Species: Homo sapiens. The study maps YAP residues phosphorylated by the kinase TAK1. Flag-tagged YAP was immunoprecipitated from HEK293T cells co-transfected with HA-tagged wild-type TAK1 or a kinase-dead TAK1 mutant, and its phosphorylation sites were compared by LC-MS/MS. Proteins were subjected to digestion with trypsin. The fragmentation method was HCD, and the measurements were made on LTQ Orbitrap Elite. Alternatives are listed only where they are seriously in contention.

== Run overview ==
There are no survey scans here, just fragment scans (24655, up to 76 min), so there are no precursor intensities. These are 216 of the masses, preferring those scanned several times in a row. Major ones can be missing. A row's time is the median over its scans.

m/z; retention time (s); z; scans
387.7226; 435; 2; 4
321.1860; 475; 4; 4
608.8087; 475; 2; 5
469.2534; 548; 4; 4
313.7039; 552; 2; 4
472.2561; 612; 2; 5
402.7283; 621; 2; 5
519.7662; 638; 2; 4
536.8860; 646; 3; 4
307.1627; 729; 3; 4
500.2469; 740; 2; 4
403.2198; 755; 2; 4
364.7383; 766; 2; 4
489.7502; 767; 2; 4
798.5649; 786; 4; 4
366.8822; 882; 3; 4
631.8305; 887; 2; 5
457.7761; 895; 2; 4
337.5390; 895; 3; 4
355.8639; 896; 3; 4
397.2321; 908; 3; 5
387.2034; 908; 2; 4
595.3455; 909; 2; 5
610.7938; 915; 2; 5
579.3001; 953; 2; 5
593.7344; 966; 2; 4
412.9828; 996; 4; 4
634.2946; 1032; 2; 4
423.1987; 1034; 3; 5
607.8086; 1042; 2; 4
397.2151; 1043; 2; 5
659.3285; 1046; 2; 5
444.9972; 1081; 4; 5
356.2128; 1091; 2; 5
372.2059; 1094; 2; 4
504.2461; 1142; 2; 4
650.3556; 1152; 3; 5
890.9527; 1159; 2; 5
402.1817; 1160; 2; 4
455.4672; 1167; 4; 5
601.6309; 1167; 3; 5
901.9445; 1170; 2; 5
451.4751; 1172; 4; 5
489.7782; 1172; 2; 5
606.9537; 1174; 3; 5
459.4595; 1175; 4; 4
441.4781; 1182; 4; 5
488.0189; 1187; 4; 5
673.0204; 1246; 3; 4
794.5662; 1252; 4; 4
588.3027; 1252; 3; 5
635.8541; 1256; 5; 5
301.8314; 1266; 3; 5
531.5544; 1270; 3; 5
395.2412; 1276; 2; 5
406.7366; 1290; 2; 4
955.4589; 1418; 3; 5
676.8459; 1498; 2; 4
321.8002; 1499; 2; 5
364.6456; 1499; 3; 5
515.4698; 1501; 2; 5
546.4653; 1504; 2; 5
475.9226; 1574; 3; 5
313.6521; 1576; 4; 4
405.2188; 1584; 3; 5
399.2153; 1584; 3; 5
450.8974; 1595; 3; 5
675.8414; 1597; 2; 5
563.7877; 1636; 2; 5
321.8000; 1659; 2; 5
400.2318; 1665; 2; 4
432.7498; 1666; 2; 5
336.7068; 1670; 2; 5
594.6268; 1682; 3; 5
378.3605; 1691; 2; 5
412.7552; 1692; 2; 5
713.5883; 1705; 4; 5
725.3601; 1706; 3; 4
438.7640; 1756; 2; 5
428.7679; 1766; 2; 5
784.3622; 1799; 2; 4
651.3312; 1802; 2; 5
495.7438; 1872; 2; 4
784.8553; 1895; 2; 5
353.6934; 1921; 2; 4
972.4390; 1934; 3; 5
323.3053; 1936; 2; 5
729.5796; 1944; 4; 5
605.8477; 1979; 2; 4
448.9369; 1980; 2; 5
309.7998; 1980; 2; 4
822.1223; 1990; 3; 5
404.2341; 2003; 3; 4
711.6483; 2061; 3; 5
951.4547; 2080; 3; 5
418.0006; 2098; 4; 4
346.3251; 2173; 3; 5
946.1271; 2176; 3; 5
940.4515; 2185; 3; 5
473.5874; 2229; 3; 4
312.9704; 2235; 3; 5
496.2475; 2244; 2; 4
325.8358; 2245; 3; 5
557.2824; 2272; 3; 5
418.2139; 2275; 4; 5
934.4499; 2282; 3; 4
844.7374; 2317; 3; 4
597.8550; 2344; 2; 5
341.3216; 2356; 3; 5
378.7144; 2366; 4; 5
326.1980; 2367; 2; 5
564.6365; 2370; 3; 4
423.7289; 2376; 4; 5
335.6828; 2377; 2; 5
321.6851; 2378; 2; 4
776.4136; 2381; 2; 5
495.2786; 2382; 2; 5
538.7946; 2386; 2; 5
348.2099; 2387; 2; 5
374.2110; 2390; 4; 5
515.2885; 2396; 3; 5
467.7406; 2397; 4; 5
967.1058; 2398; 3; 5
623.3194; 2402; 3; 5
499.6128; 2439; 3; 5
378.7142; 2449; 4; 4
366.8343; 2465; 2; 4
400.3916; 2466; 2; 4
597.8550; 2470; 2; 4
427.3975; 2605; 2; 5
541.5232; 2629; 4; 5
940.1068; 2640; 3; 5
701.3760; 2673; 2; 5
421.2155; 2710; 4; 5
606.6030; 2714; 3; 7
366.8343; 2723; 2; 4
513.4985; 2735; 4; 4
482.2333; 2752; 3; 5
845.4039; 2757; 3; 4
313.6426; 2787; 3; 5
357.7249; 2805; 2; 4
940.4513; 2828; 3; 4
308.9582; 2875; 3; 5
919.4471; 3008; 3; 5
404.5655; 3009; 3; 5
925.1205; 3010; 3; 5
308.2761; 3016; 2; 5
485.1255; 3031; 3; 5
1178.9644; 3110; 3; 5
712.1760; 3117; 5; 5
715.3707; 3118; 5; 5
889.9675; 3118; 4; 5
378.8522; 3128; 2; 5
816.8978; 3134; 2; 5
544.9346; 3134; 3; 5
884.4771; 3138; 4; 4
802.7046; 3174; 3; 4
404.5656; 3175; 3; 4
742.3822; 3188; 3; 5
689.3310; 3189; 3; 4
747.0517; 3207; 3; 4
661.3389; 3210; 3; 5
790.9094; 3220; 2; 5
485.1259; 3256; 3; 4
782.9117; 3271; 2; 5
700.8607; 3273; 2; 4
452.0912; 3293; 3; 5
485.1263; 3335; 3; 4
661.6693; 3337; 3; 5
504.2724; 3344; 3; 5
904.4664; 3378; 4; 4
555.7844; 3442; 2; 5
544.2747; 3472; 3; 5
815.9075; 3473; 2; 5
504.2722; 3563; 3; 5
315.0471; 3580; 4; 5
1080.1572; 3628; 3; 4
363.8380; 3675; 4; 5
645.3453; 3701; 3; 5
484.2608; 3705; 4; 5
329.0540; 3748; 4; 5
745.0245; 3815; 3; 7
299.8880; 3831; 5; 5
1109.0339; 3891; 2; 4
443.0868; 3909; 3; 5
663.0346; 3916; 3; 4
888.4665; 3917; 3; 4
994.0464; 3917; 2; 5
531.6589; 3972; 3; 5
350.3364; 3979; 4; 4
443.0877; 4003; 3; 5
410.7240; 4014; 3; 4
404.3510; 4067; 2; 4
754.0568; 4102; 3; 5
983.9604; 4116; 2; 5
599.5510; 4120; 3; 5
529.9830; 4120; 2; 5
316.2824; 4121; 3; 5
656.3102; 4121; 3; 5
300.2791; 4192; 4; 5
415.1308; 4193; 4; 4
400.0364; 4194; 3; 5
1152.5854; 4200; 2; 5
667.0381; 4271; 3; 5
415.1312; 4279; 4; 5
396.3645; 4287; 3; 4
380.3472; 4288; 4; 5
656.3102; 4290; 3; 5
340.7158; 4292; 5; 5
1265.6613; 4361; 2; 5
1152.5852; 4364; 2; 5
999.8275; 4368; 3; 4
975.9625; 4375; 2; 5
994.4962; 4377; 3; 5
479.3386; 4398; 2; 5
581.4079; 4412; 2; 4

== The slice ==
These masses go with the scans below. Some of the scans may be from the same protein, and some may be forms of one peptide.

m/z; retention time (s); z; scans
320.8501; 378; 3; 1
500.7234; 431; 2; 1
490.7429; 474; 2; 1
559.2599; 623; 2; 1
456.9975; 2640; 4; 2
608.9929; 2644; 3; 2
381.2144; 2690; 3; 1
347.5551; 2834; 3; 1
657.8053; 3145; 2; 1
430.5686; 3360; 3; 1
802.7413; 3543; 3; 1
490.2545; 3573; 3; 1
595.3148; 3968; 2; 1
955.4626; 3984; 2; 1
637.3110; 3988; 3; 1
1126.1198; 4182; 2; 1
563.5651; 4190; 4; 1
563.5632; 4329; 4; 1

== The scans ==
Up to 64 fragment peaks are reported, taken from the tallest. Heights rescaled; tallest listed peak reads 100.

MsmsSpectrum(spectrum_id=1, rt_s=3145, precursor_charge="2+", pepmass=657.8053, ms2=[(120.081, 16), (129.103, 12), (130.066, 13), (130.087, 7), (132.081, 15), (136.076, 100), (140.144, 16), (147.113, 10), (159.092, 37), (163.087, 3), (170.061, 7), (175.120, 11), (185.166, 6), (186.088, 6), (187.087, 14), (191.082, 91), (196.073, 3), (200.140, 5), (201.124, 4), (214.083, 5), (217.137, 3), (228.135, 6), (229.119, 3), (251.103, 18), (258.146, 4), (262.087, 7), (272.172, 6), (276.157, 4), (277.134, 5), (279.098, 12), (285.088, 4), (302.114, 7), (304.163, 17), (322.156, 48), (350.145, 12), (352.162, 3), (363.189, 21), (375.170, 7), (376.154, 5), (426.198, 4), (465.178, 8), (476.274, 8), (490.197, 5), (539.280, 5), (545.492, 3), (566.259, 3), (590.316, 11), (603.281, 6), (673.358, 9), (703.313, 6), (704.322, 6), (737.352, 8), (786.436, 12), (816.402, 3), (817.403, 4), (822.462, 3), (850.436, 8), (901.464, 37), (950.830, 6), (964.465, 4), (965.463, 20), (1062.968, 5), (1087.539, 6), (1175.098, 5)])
Assigned peaks:
  147.113 y1
  276.157 y2
  363.189 y3
  476.274 y4
  590.316 y5
  737.352 y6
  850.436 y7
  965.463 y8
  465.178 b3
  129.103 y1-H2O
  130.087 y1-NH3
  258.146 y2-H2O
  673.358 y6-CH4SO
  786.436 y7-CH4SO
  901.464 y8-CH4SO
  1087.539 y9-CH4SO
  322.156 a2
  375.170 int. LM(ox)N
  376.154 int. DLM(ox)
  490.197 int. DLM(ox)N
  136.076 imm. Y
  159.092 imm. W
Best candidate: YWDLM(ox)NLSEK (very strong, 99%)
Protein: GTP-binding protein 4 (GTPBP4, Q9BZE4)

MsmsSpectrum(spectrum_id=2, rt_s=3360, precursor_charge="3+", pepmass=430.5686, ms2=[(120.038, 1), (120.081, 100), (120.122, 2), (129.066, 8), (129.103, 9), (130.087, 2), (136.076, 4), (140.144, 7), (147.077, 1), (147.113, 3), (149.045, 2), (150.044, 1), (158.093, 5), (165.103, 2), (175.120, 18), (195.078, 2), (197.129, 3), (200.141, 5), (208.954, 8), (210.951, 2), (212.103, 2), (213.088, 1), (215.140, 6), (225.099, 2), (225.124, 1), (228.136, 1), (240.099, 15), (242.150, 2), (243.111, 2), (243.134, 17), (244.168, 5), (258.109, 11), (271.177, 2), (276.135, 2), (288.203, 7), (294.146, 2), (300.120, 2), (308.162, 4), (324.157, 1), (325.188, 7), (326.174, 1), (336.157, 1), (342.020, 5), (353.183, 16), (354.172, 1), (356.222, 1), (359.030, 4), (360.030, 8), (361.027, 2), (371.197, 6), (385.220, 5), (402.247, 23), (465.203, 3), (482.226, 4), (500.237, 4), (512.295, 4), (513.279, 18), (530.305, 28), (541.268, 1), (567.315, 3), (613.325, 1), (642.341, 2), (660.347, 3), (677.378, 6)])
Assigned peaks:
  175.120 y1
  288.203 y2
  402.247 y3
  530.305 y4
  677.378 y5
  258.109 b2
  371.197 b3
  500.237 b4
  613.325 b5
  158.093 y1-NH3
  271.177 y2-NH3
  385.220 y3-NH3
  512.295 y4-H2O
  513.279 y4-NH3
  660.347 y5-NH3
  240.099 b2-H2O
  353.183 b3-H2O
  354.172 b3-NH3
  482.226 b4-H2O
  200.141 int. NI-CO
  215.140 int. LE-CO
  225.124 int. LE-H2O
  228.136 int. NI
  242.150 int. QL
  243.111 int. QN
  243.134 int. LE
  276.135 int. FQ
  356.222 int. LEL
  120.081 imm. F
Best candidate: EQLELFQNIR (very strong, 99%)
Protein: GTP-binding protein 4 (GTPBP4, Q9BZE4)

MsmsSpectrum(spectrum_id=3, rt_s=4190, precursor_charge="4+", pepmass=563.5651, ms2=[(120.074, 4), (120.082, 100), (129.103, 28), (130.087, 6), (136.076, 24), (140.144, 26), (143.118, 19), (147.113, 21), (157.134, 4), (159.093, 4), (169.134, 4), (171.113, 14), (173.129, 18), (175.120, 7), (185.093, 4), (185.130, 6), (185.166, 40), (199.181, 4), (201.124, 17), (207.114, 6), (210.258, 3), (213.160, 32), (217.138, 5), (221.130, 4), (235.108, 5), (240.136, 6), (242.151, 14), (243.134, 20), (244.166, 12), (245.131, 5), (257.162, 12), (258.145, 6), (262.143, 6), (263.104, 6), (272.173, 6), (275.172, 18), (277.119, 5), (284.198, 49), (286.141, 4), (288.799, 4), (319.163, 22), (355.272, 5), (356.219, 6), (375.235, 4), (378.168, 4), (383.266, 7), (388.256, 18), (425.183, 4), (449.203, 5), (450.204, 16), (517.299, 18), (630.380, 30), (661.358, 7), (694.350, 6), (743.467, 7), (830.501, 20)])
Assigned peaks:
  147.113 y1
  275.172 y2
  388.256 y3
  517.299 y4
  630.380 y5
  743.467 y6
  830.501 y7
  213.160 b2
  284.198 b3
  383.266 b4
  661.358 b6
  129.103 y1-H2O
  130.087 y1-NH3
  257.162 y2-H2O
  258.145 y2-NH3
  185.166 a2
  355.272 a4
  143.118 int. AV-CO
  157.134 int. IA-CO
  171.113 int. AV
  173.129 int. IS-CO
  185.130 int. IA
  201.124 int. IS
  235.108 int. FD-CO
  242.151 int. IQ
  243.134 int. LE
  263.104 int. FD
  286.141 int. DLG
  356.219 int. ILE
  378.168 int. VYD
  449.203 int. AVYD
  120.082 imm. F
  136.076 imm. Y
Best candidate: VIAVYDLGGGTFDISILEIQK (very strong, 99%)
Protein: Stress-70 protein, mitochondrial (HSPA9, P38646)

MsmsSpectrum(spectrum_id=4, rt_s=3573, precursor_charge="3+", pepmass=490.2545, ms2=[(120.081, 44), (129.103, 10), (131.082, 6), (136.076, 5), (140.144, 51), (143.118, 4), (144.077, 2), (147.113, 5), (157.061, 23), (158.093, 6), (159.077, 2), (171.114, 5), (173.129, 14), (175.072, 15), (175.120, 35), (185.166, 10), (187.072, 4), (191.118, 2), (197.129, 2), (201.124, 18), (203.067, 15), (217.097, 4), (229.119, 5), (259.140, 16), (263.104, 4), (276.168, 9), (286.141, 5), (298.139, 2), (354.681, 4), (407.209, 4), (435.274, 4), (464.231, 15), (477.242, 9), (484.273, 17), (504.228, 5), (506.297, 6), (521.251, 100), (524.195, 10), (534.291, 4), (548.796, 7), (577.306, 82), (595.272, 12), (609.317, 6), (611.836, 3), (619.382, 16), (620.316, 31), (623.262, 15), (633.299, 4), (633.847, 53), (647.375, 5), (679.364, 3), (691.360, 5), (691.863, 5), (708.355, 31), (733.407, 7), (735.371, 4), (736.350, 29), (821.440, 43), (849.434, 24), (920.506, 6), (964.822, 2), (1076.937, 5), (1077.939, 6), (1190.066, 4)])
Assigned peaks:
  175.120 y1
  276.168 y2
  407.209 y3
  464.231 y4
  521.251 y5
  620.316 y6
  733.407 y7
  548.796 y10^2
  577.306 y11^2
  633.847 y12^2
  691.360 y13^2
  203.067 b2
  524.195 b5
  623.262 b6
  736.350 b7
  849.434 b8
  158.093 y1-NH3
  259.140 y2-NH3
  504.228 y5-NH3
  298.139 b3-H2O
  175.072 a2
  595.272 a6
  708.355 a7
  821.440 a8
  143.118 int. IG-CO
  171.114 int. IG
  201.124 int. DI-CO
  229.119 int. DI
  286.141 int. DIG
  691.863 y13^2 M+1
Best candidate: SDIGEVILVGGMTR with a sodium ion in place of a proton (+21.982 Da); the site is not settled (strong, 90%)
Protein: Stress-70 protein, mitochondrial (HSPA9, P38646)

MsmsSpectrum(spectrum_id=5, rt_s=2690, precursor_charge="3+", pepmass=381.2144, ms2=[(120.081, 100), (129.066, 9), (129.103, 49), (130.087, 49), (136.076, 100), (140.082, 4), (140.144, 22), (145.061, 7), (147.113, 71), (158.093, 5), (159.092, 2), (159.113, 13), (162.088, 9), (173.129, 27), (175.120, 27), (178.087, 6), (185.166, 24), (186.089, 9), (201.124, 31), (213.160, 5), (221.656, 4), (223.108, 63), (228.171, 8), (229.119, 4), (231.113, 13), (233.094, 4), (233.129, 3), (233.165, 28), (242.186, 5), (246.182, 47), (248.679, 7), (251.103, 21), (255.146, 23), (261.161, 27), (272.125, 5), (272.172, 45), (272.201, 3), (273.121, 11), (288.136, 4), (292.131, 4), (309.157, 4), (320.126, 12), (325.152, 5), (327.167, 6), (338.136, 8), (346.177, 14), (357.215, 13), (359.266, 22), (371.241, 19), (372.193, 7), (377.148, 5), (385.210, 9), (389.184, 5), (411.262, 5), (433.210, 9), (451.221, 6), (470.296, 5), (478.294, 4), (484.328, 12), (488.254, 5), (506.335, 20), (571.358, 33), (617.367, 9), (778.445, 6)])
Assigned peaks:
  147.113 y1
  246.182 y2
  359.266 y3
  506.335 y4
  778.445 y7
  201.124 b2
  451.221 b4
  129.103 y1-H2O
  130.087 y1-NH3
  228.171 y2-H2O
  617.367 y5-NH3
  346.177 b3-H2O
  433.210 b4-H2O
  173.129 a2
  145.061 int. SG
  158.093 int. GQ-CO
  185.166 int. LV-CO
  186.089 int. GQ
  213.160 int. LV
  223.108 int. SY-CO
  233.094 int. SY-H2O
  233.165 int. FL-CO
  251.103 int. SY
  261.161 int. FL
  273.121 int. SGQ
  320.126 int. SYS-H2O
  338.136 int. SYS
  120.081 imm. F
  136.076 imm. Y
Best candidate: ISYSGQFLVK (very strong, 99%)
Protein: Insulin-like growth factor 2 mRNA-binding protein 1 (IGF2BP1, Q9NZI8)

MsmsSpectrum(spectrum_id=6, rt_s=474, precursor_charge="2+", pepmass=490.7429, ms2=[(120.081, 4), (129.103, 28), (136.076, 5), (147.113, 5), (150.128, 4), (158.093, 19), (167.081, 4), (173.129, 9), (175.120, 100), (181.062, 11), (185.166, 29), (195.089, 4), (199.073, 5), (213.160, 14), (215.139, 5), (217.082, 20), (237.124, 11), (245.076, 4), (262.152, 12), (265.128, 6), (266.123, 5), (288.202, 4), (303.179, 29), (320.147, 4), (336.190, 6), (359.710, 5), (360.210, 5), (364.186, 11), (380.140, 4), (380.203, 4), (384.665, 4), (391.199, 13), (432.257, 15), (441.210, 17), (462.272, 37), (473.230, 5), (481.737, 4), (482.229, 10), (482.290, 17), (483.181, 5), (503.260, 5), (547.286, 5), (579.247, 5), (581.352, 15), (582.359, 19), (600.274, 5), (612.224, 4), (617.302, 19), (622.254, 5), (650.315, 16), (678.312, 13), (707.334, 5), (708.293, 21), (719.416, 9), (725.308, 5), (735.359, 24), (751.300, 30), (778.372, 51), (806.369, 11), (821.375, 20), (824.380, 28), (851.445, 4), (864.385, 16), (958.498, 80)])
Assigned peaks:
  175.120 y1
  303.179 y3
  503.260 y5
  617.302 y6
  384.665 y7^2
  441.210 y8^2
  213.160 b2
  364.186 b3
  678.312 b6
  806.369 b8
  158.093 y1-NH3
  600.274 y6-NH3
  751.300 y7-NH3
  864.385 y8-NH3
  185.166 a2
  336.190 a3
  650.315 a6
  778.372 a8
  481.737 parent-H2O^2
  482.229 parent-NH3^2
Best candidate: VLENAEGAR, carrying a sodium ion in place of a proton (+21.982 Da) at an undetermined site (strong, 90%)
Protein: Stress-70 protein, mitochondrial (HSPA9, P38646)

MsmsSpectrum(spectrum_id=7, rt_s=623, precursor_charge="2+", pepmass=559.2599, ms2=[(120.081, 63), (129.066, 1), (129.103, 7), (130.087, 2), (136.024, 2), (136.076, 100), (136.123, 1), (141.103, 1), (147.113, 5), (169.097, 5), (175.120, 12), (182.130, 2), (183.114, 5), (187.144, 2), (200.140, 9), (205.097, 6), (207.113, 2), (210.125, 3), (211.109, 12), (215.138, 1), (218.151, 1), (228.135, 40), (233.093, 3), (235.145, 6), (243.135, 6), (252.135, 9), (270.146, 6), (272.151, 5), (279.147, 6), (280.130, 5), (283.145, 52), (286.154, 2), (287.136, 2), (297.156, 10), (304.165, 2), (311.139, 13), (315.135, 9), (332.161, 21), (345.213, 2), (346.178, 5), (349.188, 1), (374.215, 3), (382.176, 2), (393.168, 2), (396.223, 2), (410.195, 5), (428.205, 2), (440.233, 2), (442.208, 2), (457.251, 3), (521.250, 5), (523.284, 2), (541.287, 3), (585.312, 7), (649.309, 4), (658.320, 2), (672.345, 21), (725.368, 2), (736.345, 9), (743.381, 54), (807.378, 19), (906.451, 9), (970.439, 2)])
Assigned peaks:
  175.120 y1
  374.215 y3
  521.250 y4
  649.309 y5
  736.345 y6
  807.378 y7
  970.439 y8
  311.139 b2
  382.176 b3
  286.154 y2-NH3
  457.251 y4-CH4SO
  585.312 y5-CH4SO
  672.345 y6-CH4SO
  743.381 y7-CH4SO
  283.145 a2
  287.136 int. ASQ
  120.081 imm. F
  136.076 imm. Y
Best candidate: FYASQM(ox)AQR (strong, 95%)
Protein: Insulin-like growth factor 2 mRNA-binding protein 1 (IGF2BP1, Q9NZI8)

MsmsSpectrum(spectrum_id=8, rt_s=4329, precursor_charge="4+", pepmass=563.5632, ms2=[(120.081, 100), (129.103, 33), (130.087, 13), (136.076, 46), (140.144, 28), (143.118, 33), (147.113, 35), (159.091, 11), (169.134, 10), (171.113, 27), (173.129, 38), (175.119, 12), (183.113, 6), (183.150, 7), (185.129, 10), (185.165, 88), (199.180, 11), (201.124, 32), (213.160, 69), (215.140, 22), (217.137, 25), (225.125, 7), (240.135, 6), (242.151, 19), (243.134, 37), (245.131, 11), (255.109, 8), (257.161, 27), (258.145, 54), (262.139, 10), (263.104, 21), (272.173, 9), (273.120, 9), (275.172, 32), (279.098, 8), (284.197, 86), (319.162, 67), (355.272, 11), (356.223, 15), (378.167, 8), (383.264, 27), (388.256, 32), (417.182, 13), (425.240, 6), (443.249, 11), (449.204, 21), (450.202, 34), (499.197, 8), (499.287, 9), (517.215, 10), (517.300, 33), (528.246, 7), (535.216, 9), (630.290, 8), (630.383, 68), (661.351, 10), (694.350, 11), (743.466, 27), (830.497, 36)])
The same precursor as scan 3, but 2 min later. Recurring here: scan 3's b6, y1, y2, y3, y4, y5, y6 and y7.
Assigned peaks:
  147.113 y1
  275.172 y2
  388.256 y3
  517.300 y4
  630.383 y5
  743.466 y6
  830.497 y7
  213.160 b2
  284.197 b3
  383.264 b4
  661.351 b6
  129.103 y1-H2O
  130.087 y1-NH3
  257.161 y2-H2O
  258.145 y2-NH3
  499.287 y4-H2O
  185.165 a2
  355.272 a4
  143.118 int. AV-CO
  171.113 int. AV
  173.129 int. IS-CO
  183.113 int. IS-H2O
  185.129 int. IA
  201.124 int. IS
  215.140 int. LE-CO
  225.125 int. LE-H2O
  242.151 int. IQ
  243.134 int. LE
  263.104 int. FD
  273.120 int. GGGT
  279.098 int. YD
  378.167 int. VYD
  443.249 int. SILE
  449.204 int. AVYD
  120.081 imm. F
  136.076 imm. Y
Best candidate: VIAVYDLGGGTFDISILEIQK (very strong, 99%)
Protein: Stress-70 protein, mitochondrial (HSPA9, P38646)

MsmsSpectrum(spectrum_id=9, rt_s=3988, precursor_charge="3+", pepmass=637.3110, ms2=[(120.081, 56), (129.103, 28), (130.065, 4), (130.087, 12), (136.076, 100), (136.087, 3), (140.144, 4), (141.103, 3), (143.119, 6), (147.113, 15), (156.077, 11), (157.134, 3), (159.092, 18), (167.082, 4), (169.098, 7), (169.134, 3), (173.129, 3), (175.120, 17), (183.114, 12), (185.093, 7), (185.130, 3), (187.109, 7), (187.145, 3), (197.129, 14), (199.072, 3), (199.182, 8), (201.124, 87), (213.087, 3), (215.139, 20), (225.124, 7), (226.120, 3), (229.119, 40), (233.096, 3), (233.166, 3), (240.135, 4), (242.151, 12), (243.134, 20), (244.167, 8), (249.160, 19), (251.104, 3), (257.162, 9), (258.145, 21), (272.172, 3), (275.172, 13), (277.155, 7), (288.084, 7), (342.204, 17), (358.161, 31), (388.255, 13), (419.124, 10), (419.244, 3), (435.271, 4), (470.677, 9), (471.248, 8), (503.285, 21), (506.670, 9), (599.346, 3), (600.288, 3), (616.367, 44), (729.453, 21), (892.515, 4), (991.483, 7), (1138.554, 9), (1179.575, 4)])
Assigned peaks:
  147.113 y1
  275.172 y2
  388.255 y3
  503.285 y4
  616.367 y5
  729.453 y6
  892.515 y7
  229.119 b2
  358.161 b3
  471.248 b4
  600.288 b5
  129.103 y1-H2O
  130.087 y1-NH3
  257.162 y2-H2O
  258.145 y2-NH3
  599.346 y5-NH3
  201.124 a2
  215.139 int. LE-CO
  225.124 int. LE-H2O
  242.151 int. LQ
  243.134 int. LE
  249.160 int. YI-CO
  277.155 int. YI
  288.084 int. GDD
  342.204 int. ILD
  419.124 int. MGDD
  136.076 imm. Y
Best candidate: DLELEMGDDYILDLQK (very strong, 99%)
Protein: GTP-binding protein 4 (GTPBP4, Q9BZE4)

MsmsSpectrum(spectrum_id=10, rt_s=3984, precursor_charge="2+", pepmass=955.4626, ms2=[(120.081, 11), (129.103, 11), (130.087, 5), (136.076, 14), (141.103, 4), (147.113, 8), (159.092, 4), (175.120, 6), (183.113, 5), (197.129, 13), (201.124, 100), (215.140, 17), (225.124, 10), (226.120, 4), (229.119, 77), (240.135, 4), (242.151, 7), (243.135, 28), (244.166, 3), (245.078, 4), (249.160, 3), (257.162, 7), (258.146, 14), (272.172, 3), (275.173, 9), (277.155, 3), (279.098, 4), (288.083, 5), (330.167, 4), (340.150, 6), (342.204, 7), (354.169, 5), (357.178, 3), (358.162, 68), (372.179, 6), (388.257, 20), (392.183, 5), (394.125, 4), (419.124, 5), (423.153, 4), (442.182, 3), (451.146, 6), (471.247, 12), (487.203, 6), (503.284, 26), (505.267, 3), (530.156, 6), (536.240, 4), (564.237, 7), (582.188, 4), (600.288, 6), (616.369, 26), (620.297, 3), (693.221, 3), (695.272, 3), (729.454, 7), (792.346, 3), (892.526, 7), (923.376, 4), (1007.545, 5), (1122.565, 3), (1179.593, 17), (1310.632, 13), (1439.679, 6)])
Same neutral mass as scan 9, in a different charge state and at about the same time. Shared peaks include that scan's b4, b5, y1, y2, y3, y4, y5 and y6.
Assigned peaks:
  147.113 y1
  275.173 y2
  388.257 y3
  503.284 y4
  616.369 y5
  729.454 y6
  1007.545 y8
  1122.565 y9
  1179.593 y10
  1310.632 y11
  1439.679 y12
  229.119 b2
  358.162 b3
  471.247 b4
  600.288 b5
  129.103 y1-H2O
  130.087 y1-NH3
  257.162 y2-H2O
  258.146 y2-NH3
  340.150 b3-H2O
  201.124 a2
  330.167 a3
  215.140 int. LE-CO
  225.124 int. LE-H2O
  242.151 int. LQ
  243.135 int. LE
  249.160 int. YI-CO
  277.155 int. YI
  279.098 int. DY
  288.083 int. GDD
  342.204 int. ILD
  354.169 int. ELE-H2O
  357.178 int. DLQ
  372.179 int. ELE
  392.183 int. DYI
  394.125 int. DDY
  419.124 int. MGDD
  451.146 int. GDDY
  505.267 int. DYIL
  136.076 imm. Y
Best candidate: DLELEMGDDYILDLQK (very strong, 99%)
Protein: GTP-binding protein 4 (GTPBP4, Q9BZE4)

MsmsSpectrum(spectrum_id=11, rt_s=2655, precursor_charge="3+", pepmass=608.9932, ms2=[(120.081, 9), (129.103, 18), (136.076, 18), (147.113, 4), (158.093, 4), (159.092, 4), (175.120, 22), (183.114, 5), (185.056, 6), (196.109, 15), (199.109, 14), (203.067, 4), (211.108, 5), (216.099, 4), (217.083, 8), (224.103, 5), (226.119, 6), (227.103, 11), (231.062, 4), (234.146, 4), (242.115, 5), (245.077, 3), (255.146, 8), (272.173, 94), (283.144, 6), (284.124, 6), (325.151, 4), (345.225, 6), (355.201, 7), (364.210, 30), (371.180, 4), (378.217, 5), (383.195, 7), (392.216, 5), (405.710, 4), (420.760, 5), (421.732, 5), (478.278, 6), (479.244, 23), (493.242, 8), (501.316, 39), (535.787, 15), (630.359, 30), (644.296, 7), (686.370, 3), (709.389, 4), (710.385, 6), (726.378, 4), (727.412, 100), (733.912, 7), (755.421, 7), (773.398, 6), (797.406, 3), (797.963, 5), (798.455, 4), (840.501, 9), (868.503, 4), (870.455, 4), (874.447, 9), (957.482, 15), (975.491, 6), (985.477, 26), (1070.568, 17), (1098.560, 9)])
Assigned peaks:
  175.120 y1
  345.225 y3
  501.316 y5
  630.359 y6
  727.412 y7
  364.210 y7^2
  840.501 y8
  733.912 y13^2
  797.963 y14^2
  231.062 b2
  644.296 b5
  371.180 b6^2
  985.477 b8
  493.242 b8^2
  1098.560 b9
  158.093 y1-NH3
  710.385 y7-NH3
  355.201 y7-H2O^2
  203.067 a2
  957.482 a8
  1070.568 a9
  199.109 int. PE-CO
  227.103 int. PE
  284.124 int. PEG
  383.195 int. PEGV
  120.081 imm. F
Best candidate: DDKERPPFIPEGVVAR (very strong, 99%)
Protein: GTP-binding protein 4 (GTPBP4, Q9BZE4)

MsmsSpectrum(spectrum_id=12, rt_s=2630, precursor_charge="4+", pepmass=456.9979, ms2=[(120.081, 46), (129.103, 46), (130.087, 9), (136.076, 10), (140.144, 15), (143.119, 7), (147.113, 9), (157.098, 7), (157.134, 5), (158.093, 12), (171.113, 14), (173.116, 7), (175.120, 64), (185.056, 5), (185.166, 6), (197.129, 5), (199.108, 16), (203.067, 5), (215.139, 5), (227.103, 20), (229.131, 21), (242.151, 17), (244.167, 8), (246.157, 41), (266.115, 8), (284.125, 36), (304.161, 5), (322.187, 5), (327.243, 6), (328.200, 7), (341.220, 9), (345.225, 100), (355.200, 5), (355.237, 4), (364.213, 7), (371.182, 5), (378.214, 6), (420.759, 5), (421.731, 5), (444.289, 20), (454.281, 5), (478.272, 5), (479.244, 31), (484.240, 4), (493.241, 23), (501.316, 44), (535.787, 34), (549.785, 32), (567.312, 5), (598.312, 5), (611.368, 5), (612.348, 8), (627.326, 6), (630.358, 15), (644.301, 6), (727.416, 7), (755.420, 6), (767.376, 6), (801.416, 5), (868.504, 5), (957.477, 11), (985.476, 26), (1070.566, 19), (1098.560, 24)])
Same neutral mass as scan 11, at another charge and at about the same time. Shared peaks include scan 11's b8^2, b9, y1, y3, y5, y6, y7 and y7^2.
Assigned peaks:
  175.120 y1
  246.157 y2
  345.225 y3
  173.116 y3^2
  444.289 y4
  501.316 y5
  630.358 y6
  727.416 y7
  364.213 y7^2
  644.301 b5
  371.182 b6^2
  985.476 b8
  493.241 b8^2
  1098.560 b9
  549.785 b9^2
  598.312 b10^2
  158.093 y1-NH3
  229.131 y2-NH3
  328.200 y3-NH3
  612.348 y6-H2O
  355.200 y7-H2O^2
  484.240 b8-H2O^2
  203.067 a2
  957.477 a8
  1070.566 a9
  129.103 int. GV-CO
  143.119 int. VA-CO
  157.098 int. GV
  171.113 int. VA
  199.108 int. PE-CO
  227.103 int. PE
  266.115 int. PEG-H2O
  284.125 int. PEG
  120.081 imm. F
Best candidate: DDKERPPFIPEGVVAR (very strong, 99%)
Protein: GTP-binding protein 4 (GTPBP4, Q9BZE4)

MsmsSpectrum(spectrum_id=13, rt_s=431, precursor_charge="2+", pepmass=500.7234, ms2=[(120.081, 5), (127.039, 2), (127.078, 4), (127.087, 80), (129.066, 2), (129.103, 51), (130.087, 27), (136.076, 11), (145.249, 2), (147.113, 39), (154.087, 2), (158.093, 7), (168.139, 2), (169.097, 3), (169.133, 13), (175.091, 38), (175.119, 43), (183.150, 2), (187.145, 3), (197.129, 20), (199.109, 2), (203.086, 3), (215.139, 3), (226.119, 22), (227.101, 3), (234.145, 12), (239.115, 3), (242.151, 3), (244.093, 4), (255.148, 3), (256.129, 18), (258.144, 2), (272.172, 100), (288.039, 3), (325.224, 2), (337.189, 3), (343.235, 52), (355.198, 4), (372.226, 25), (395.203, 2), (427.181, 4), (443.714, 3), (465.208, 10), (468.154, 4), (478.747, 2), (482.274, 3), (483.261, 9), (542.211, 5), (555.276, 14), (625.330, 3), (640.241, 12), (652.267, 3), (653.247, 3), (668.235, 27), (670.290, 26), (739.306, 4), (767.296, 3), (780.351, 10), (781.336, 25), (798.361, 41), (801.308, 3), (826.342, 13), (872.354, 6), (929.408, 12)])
Assigned peaks:
  147.113 y1
  234.145 y2
  555.276 y5
  798.361 y7
  929.408 y8
  465.208 y8^2
  203.086 b2
  668.235 b6
  767.296 b7
  129.103 y1-H2O
  130.087 y1-NH3
  780.351 y7-H2O
  781.336 y7-NH3
  175.091 a2
  640.241 a6
  739.306 a7
Best candidate: AMQDAEVSK plus a sodium ion in place of a proton (+21.982 Da), site not determined (strong, 90%)
Protein: Stress-70 protein, mitochondrial (HSPA9, P38646)

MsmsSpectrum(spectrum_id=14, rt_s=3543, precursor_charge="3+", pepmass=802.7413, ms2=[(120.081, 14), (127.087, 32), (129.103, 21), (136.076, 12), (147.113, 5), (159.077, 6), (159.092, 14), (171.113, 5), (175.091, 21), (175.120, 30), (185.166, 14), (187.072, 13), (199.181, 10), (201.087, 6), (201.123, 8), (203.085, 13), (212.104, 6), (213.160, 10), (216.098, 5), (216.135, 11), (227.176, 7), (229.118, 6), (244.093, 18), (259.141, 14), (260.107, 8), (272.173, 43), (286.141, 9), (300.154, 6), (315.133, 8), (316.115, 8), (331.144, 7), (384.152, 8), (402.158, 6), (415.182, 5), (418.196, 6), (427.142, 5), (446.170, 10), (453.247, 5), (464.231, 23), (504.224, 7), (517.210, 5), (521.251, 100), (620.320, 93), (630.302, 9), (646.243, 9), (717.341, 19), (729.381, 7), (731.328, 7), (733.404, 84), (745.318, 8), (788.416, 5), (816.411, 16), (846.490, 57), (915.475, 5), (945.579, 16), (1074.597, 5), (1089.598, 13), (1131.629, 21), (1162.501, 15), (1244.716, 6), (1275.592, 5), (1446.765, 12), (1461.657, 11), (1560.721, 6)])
Compared with scan 4, this peptide measures about 937.46 Da heavier. Shared peaks include scan 4's y1, y4, y5, y6 and y7. Moved by the same mass: scan 4's b5 to 1461.657 (b14 here), b6 to 1560.721 (b15 here).
Assigned peaks:
  175.120 y1
  464.231 y4
  521.251 y5
  620.320 y6
  733.404 y7
  846.490 y8
  1074.597 y10
  1131.629 y11
  1244.716 y12
  1446.765 y14
  203.085 b2
  331.144 b3
  446.170 b4
  517.210 b5
  646.243 b6
  745.318 b7
  1162.501 b11
  1275.592 b12
  1461.657 b14
  731.328 b14^2
  1560.721 b15
  259.141 y2-NH3
  504.224 y5-NH3
  175.091 a2
  159.077 int. DA-CO
  171.113 int. IG
  185.166 int. VI-CO
  187.072 int. DA
  199.181 int. IL-CO
  201.087 int. AE
  201.123 int. EV-CO
  213.160 int. VI
  216.098 int. QD-CO
  216.135 int. SK
  227.176 int. IL
  229.118 int. EV
  244.093 int. QD
  260.107 int. MQ
  286.141 int. DIG
  300.154 int. AEV
  315.133 int. QDA
  316.115 int. DAE
  415.182 int. DAEV
  418.196 int. SKSD
Best candidate: AMQDAEVSKSDIGEVILVGGMTR (very strong, 99%)
Protein: Stress-70 protein, mitochondrial (HSPA9, P38646)

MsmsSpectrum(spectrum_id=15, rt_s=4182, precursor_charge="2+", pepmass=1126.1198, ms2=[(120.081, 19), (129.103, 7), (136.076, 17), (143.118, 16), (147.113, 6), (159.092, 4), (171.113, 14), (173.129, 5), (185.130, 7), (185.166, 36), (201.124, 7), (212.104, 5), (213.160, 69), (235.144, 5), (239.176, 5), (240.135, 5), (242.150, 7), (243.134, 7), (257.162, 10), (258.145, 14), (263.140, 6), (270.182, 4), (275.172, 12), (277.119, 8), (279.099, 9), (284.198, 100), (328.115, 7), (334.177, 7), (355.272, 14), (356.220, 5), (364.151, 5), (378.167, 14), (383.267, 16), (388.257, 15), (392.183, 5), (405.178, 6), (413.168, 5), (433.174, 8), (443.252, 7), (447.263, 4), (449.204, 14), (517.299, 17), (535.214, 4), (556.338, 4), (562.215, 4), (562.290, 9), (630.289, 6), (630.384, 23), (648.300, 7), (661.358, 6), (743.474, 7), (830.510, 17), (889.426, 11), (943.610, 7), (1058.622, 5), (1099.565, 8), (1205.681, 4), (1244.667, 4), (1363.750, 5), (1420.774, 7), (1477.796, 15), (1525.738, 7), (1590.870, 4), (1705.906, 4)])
The same neutral mass as scan 8, at another charge, but 2 min earlier. Shared peaks include scan 8's b4, b6, y1, y2, y3, y4, y5 and y6.
Assigned peaks:
  147.113 y1
  275.172 y2
  388.257 y3
  517.299 y4
  630.384 y5
  743.474 y6
  1058.622 y9
  1205.681 y10
  1363.750 y12
  1420.774 y13
  1477.796 y14
  1590.870 y15
  1705.906 y16
  213.160 b2
  284.198 b3
  383.267 b4
  661.358 b6
  129.103 y1-H2O
  257.162 y2-H2O
  258.145 y2-NH3
  185.166 a2
  355.272 a4
  143.118 int. AV-CO
  171.113 int. AV
  173.129 int. IS-CO
  185.130 int. IA
  201.124 int. IS
  235.144 int. VY-CO
  242.150 int. IQ
  243.134 int. LE
  263.140 int. VY
  279.099 int. YD
  334.177 int. AVY
  356.220 int. ILE
  364.151 int. TFD
  378.167 int. VYD
  392.183 int. YDL
  443.252 int. SILE
  447.263 int. IAVY
  449.204 int. AVYD
  120.081 imm. F
  136.076 imm. Y
Best candidate: VIAVYDLGGGTFDISILEIQK (very strong, 99%)
Protein: Stress-70 protein, mitochondrial (HSPA9, P38646)

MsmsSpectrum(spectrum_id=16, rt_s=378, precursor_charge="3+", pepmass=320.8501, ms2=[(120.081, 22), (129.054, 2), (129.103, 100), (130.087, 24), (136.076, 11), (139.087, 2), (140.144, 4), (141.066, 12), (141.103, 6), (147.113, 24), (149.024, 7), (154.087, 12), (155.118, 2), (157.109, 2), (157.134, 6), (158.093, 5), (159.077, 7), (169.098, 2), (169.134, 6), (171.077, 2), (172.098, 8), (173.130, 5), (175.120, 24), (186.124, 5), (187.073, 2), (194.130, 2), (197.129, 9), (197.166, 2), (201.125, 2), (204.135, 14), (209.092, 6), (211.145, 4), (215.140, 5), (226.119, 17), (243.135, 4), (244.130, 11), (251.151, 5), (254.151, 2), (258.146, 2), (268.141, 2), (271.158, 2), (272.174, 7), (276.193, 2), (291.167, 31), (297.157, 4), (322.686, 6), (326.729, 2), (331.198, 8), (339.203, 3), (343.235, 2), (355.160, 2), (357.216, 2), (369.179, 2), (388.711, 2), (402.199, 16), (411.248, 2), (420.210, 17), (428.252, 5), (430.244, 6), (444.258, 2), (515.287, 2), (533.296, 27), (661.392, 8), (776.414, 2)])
Assigned peaks:
  147.113 y1
  204.135 y2
  291.167 y3
  420.210 y4
  533.296 y5
  661.392 y6
  331.198 y6^2
  776.414 y7
  388.711 y7^2
  428.252 b4
  129.103 y1-H2O
  130.087 y1-NH3
  186.124 y2-H2O
  402.199 y4-H2O
  515.287 y5-H2O
  258.146 y5-H2O^2
  322.686 y6-NH3^2
  157.134 a2
  357.216 int. DKI
Best candidate: IADKIESGK (very strong, 99%)
Protein: Phosphatidylinositol-3-phosphate phosphatase MTMR1 (MTMR1, Q13613)

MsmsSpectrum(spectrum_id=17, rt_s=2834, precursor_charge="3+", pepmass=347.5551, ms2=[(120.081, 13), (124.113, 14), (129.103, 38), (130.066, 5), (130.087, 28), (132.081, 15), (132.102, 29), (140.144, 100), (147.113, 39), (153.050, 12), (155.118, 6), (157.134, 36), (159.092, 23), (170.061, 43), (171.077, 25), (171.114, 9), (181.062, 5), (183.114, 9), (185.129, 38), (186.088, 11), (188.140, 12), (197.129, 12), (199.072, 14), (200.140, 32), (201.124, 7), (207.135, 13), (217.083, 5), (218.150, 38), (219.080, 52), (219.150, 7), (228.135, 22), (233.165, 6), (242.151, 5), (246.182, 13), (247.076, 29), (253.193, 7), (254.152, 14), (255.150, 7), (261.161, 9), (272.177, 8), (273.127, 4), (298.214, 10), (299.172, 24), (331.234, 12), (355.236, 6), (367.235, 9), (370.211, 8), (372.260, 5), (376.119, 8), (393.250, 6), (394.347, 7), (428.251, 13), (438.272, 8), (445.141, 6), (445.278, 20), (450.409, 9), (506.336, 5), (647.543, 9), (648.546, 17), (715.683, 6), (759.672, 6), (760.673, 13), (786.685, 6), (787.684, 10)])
Assigned peaks:
  147.113 y1
  218.150 y2
  331.234 y3
  445.278 y4
  185.129 b2
  298.214 b3
  355.236 b4
  129.103 y1-H2O
  130.087 y1-NH3
  200.140 y2-H2O
  201.124 y2-NH3
  428.251 y4-NH3
  157.134 a2
  242.151 int. ALG
  299.172 int. LGQ
  370.211 int. ALGQ
Best candidate: LALGQINIAK (very strong, 99%)
Protein: GTP-binding protein 4 (GTPBP4, Q9BZE4)

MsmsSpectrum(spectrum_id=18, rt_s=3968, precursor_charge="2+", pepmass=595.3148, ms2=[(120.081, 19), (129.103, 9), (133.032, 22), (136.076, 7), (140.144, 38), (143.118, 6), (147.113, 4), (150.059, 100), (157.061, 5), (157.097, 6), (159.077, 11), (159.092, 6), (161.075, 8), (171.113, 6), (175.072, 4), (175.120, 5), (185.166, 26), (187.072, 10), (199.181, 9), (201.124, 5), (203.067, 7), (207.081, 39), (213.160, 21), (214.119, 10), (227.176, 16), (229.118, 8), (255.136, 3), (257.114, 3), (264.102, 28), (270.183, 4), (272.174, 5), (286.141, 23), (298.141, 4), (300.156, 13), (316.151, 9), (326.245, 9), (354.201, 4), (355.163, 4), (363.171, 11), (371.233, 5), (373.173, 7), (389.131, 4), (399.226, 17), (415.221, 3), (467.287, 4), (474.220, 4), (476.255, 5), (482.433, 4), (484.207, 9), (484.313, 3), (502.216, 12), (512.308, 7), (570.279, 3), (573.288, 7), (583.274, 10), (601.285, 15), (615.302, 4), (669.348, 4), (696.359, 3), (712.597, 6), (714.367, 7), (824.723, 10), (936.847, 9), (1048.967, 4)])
Assigned peaks:
  150.059 y1
  207.081 y2
  264.102 y3
  363.171 y4
  476.255 y5
  203.067 b2
  316.151 b3
  373.173 b4
  502.216 b5
  601.285 b6
  714.367 b7
  298.141 b3-H2O
  355.163 b4-H2O
  484.207 b5-H2O
  583.274 b6-H2O
  696.359 b7-H2O
  175.072 a2
  474.220 a5
  573.288 a6
  214.119 int. VGG
  270.183 int. LVG
  286.141 int. DIG
  300.156 int. IGE
  326.245 int. VIL
  399.226 int. IGEV
Best candidate: SDIGEVILVGGM (very strong, 99%)
Protein: Stress-70 protein, mitochondrial (HSPA9, P38646)

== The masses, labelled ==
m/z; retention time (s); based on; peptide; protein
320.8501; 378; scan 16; IADKIESGK; MTMR1
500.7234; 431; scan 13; AMQDAEVSK plus a sodium ion in place of a proton (+21.982 Da), site not determined; HSPA9
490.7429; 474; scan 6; VLENAEGAR + a sodium ion in place of a proton (+21.982 Da) (site open); HSPA9
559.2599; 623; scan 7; FYASQM(ox)AQR; IGF2BP1
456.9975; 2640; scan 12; DDKERPPFIPEGVVAR; GTPBP4
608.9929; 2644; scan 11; DDKERPPFIPEGVVAR; GTPBP4
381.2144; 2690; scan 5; ISYSGQFLVK; IGF2BP1
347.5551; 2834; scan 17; LALGQINIAK; GTPBP4
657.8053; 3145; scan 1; YWDLM(ox)NLSEK; GTPBP4
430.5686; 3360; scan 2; EQLELFQNIR; GTPBP4
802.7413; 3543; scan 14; AMQDAEVSKSDIGEVILVGGMTR; HSPA9
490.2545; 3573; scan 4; SDIGEVILVGGMTR and a sodium ion in place of a proton (+21.982 Da), position not fixed by the fragments; HSPA9
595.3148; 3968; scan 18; SDIGEVILVGGM; HSPA9
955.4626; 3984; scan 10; DLELEMGDDYILDLQK; GTPBP4
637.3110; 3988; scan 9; DLELEMGDDYILDLQK; GTPBP4
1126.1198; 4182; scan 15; VIAVYDLGGGTFDISILEIQK; HSPA9
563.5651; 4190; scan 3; VIAVYDLGGGTFDISILEIQK; HSPA9
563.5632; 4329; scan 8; VIAVYDLGGGTFDISILEIQK; HSPA9

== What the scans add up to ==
- Scans 1, 2, 9, 10, 11, 12 and 17: 5 peptides of GTP-binding protein 4 (GTPBP4, Q9BZE4). These scans cover residues 94-103, 267-276, 369-384 and 400-425 of its 634 residues.
- Scans 3, 4, 6, 8, 13, 14, 15 and 18: 6 peptides of Stress-70 protein, mitochondrial (HSPA9, P38646). These scans cover residues 77-85, 239-259 and 369-391 of its 679 residues.
- Scans 5 and 7: 2 peptides of Insulin-like growth factor 2 mRNA-binding protein 1 (IGF2BP1, Q9NZI8). These scans cover residues 27-36 and 543-551 of its 577 residues.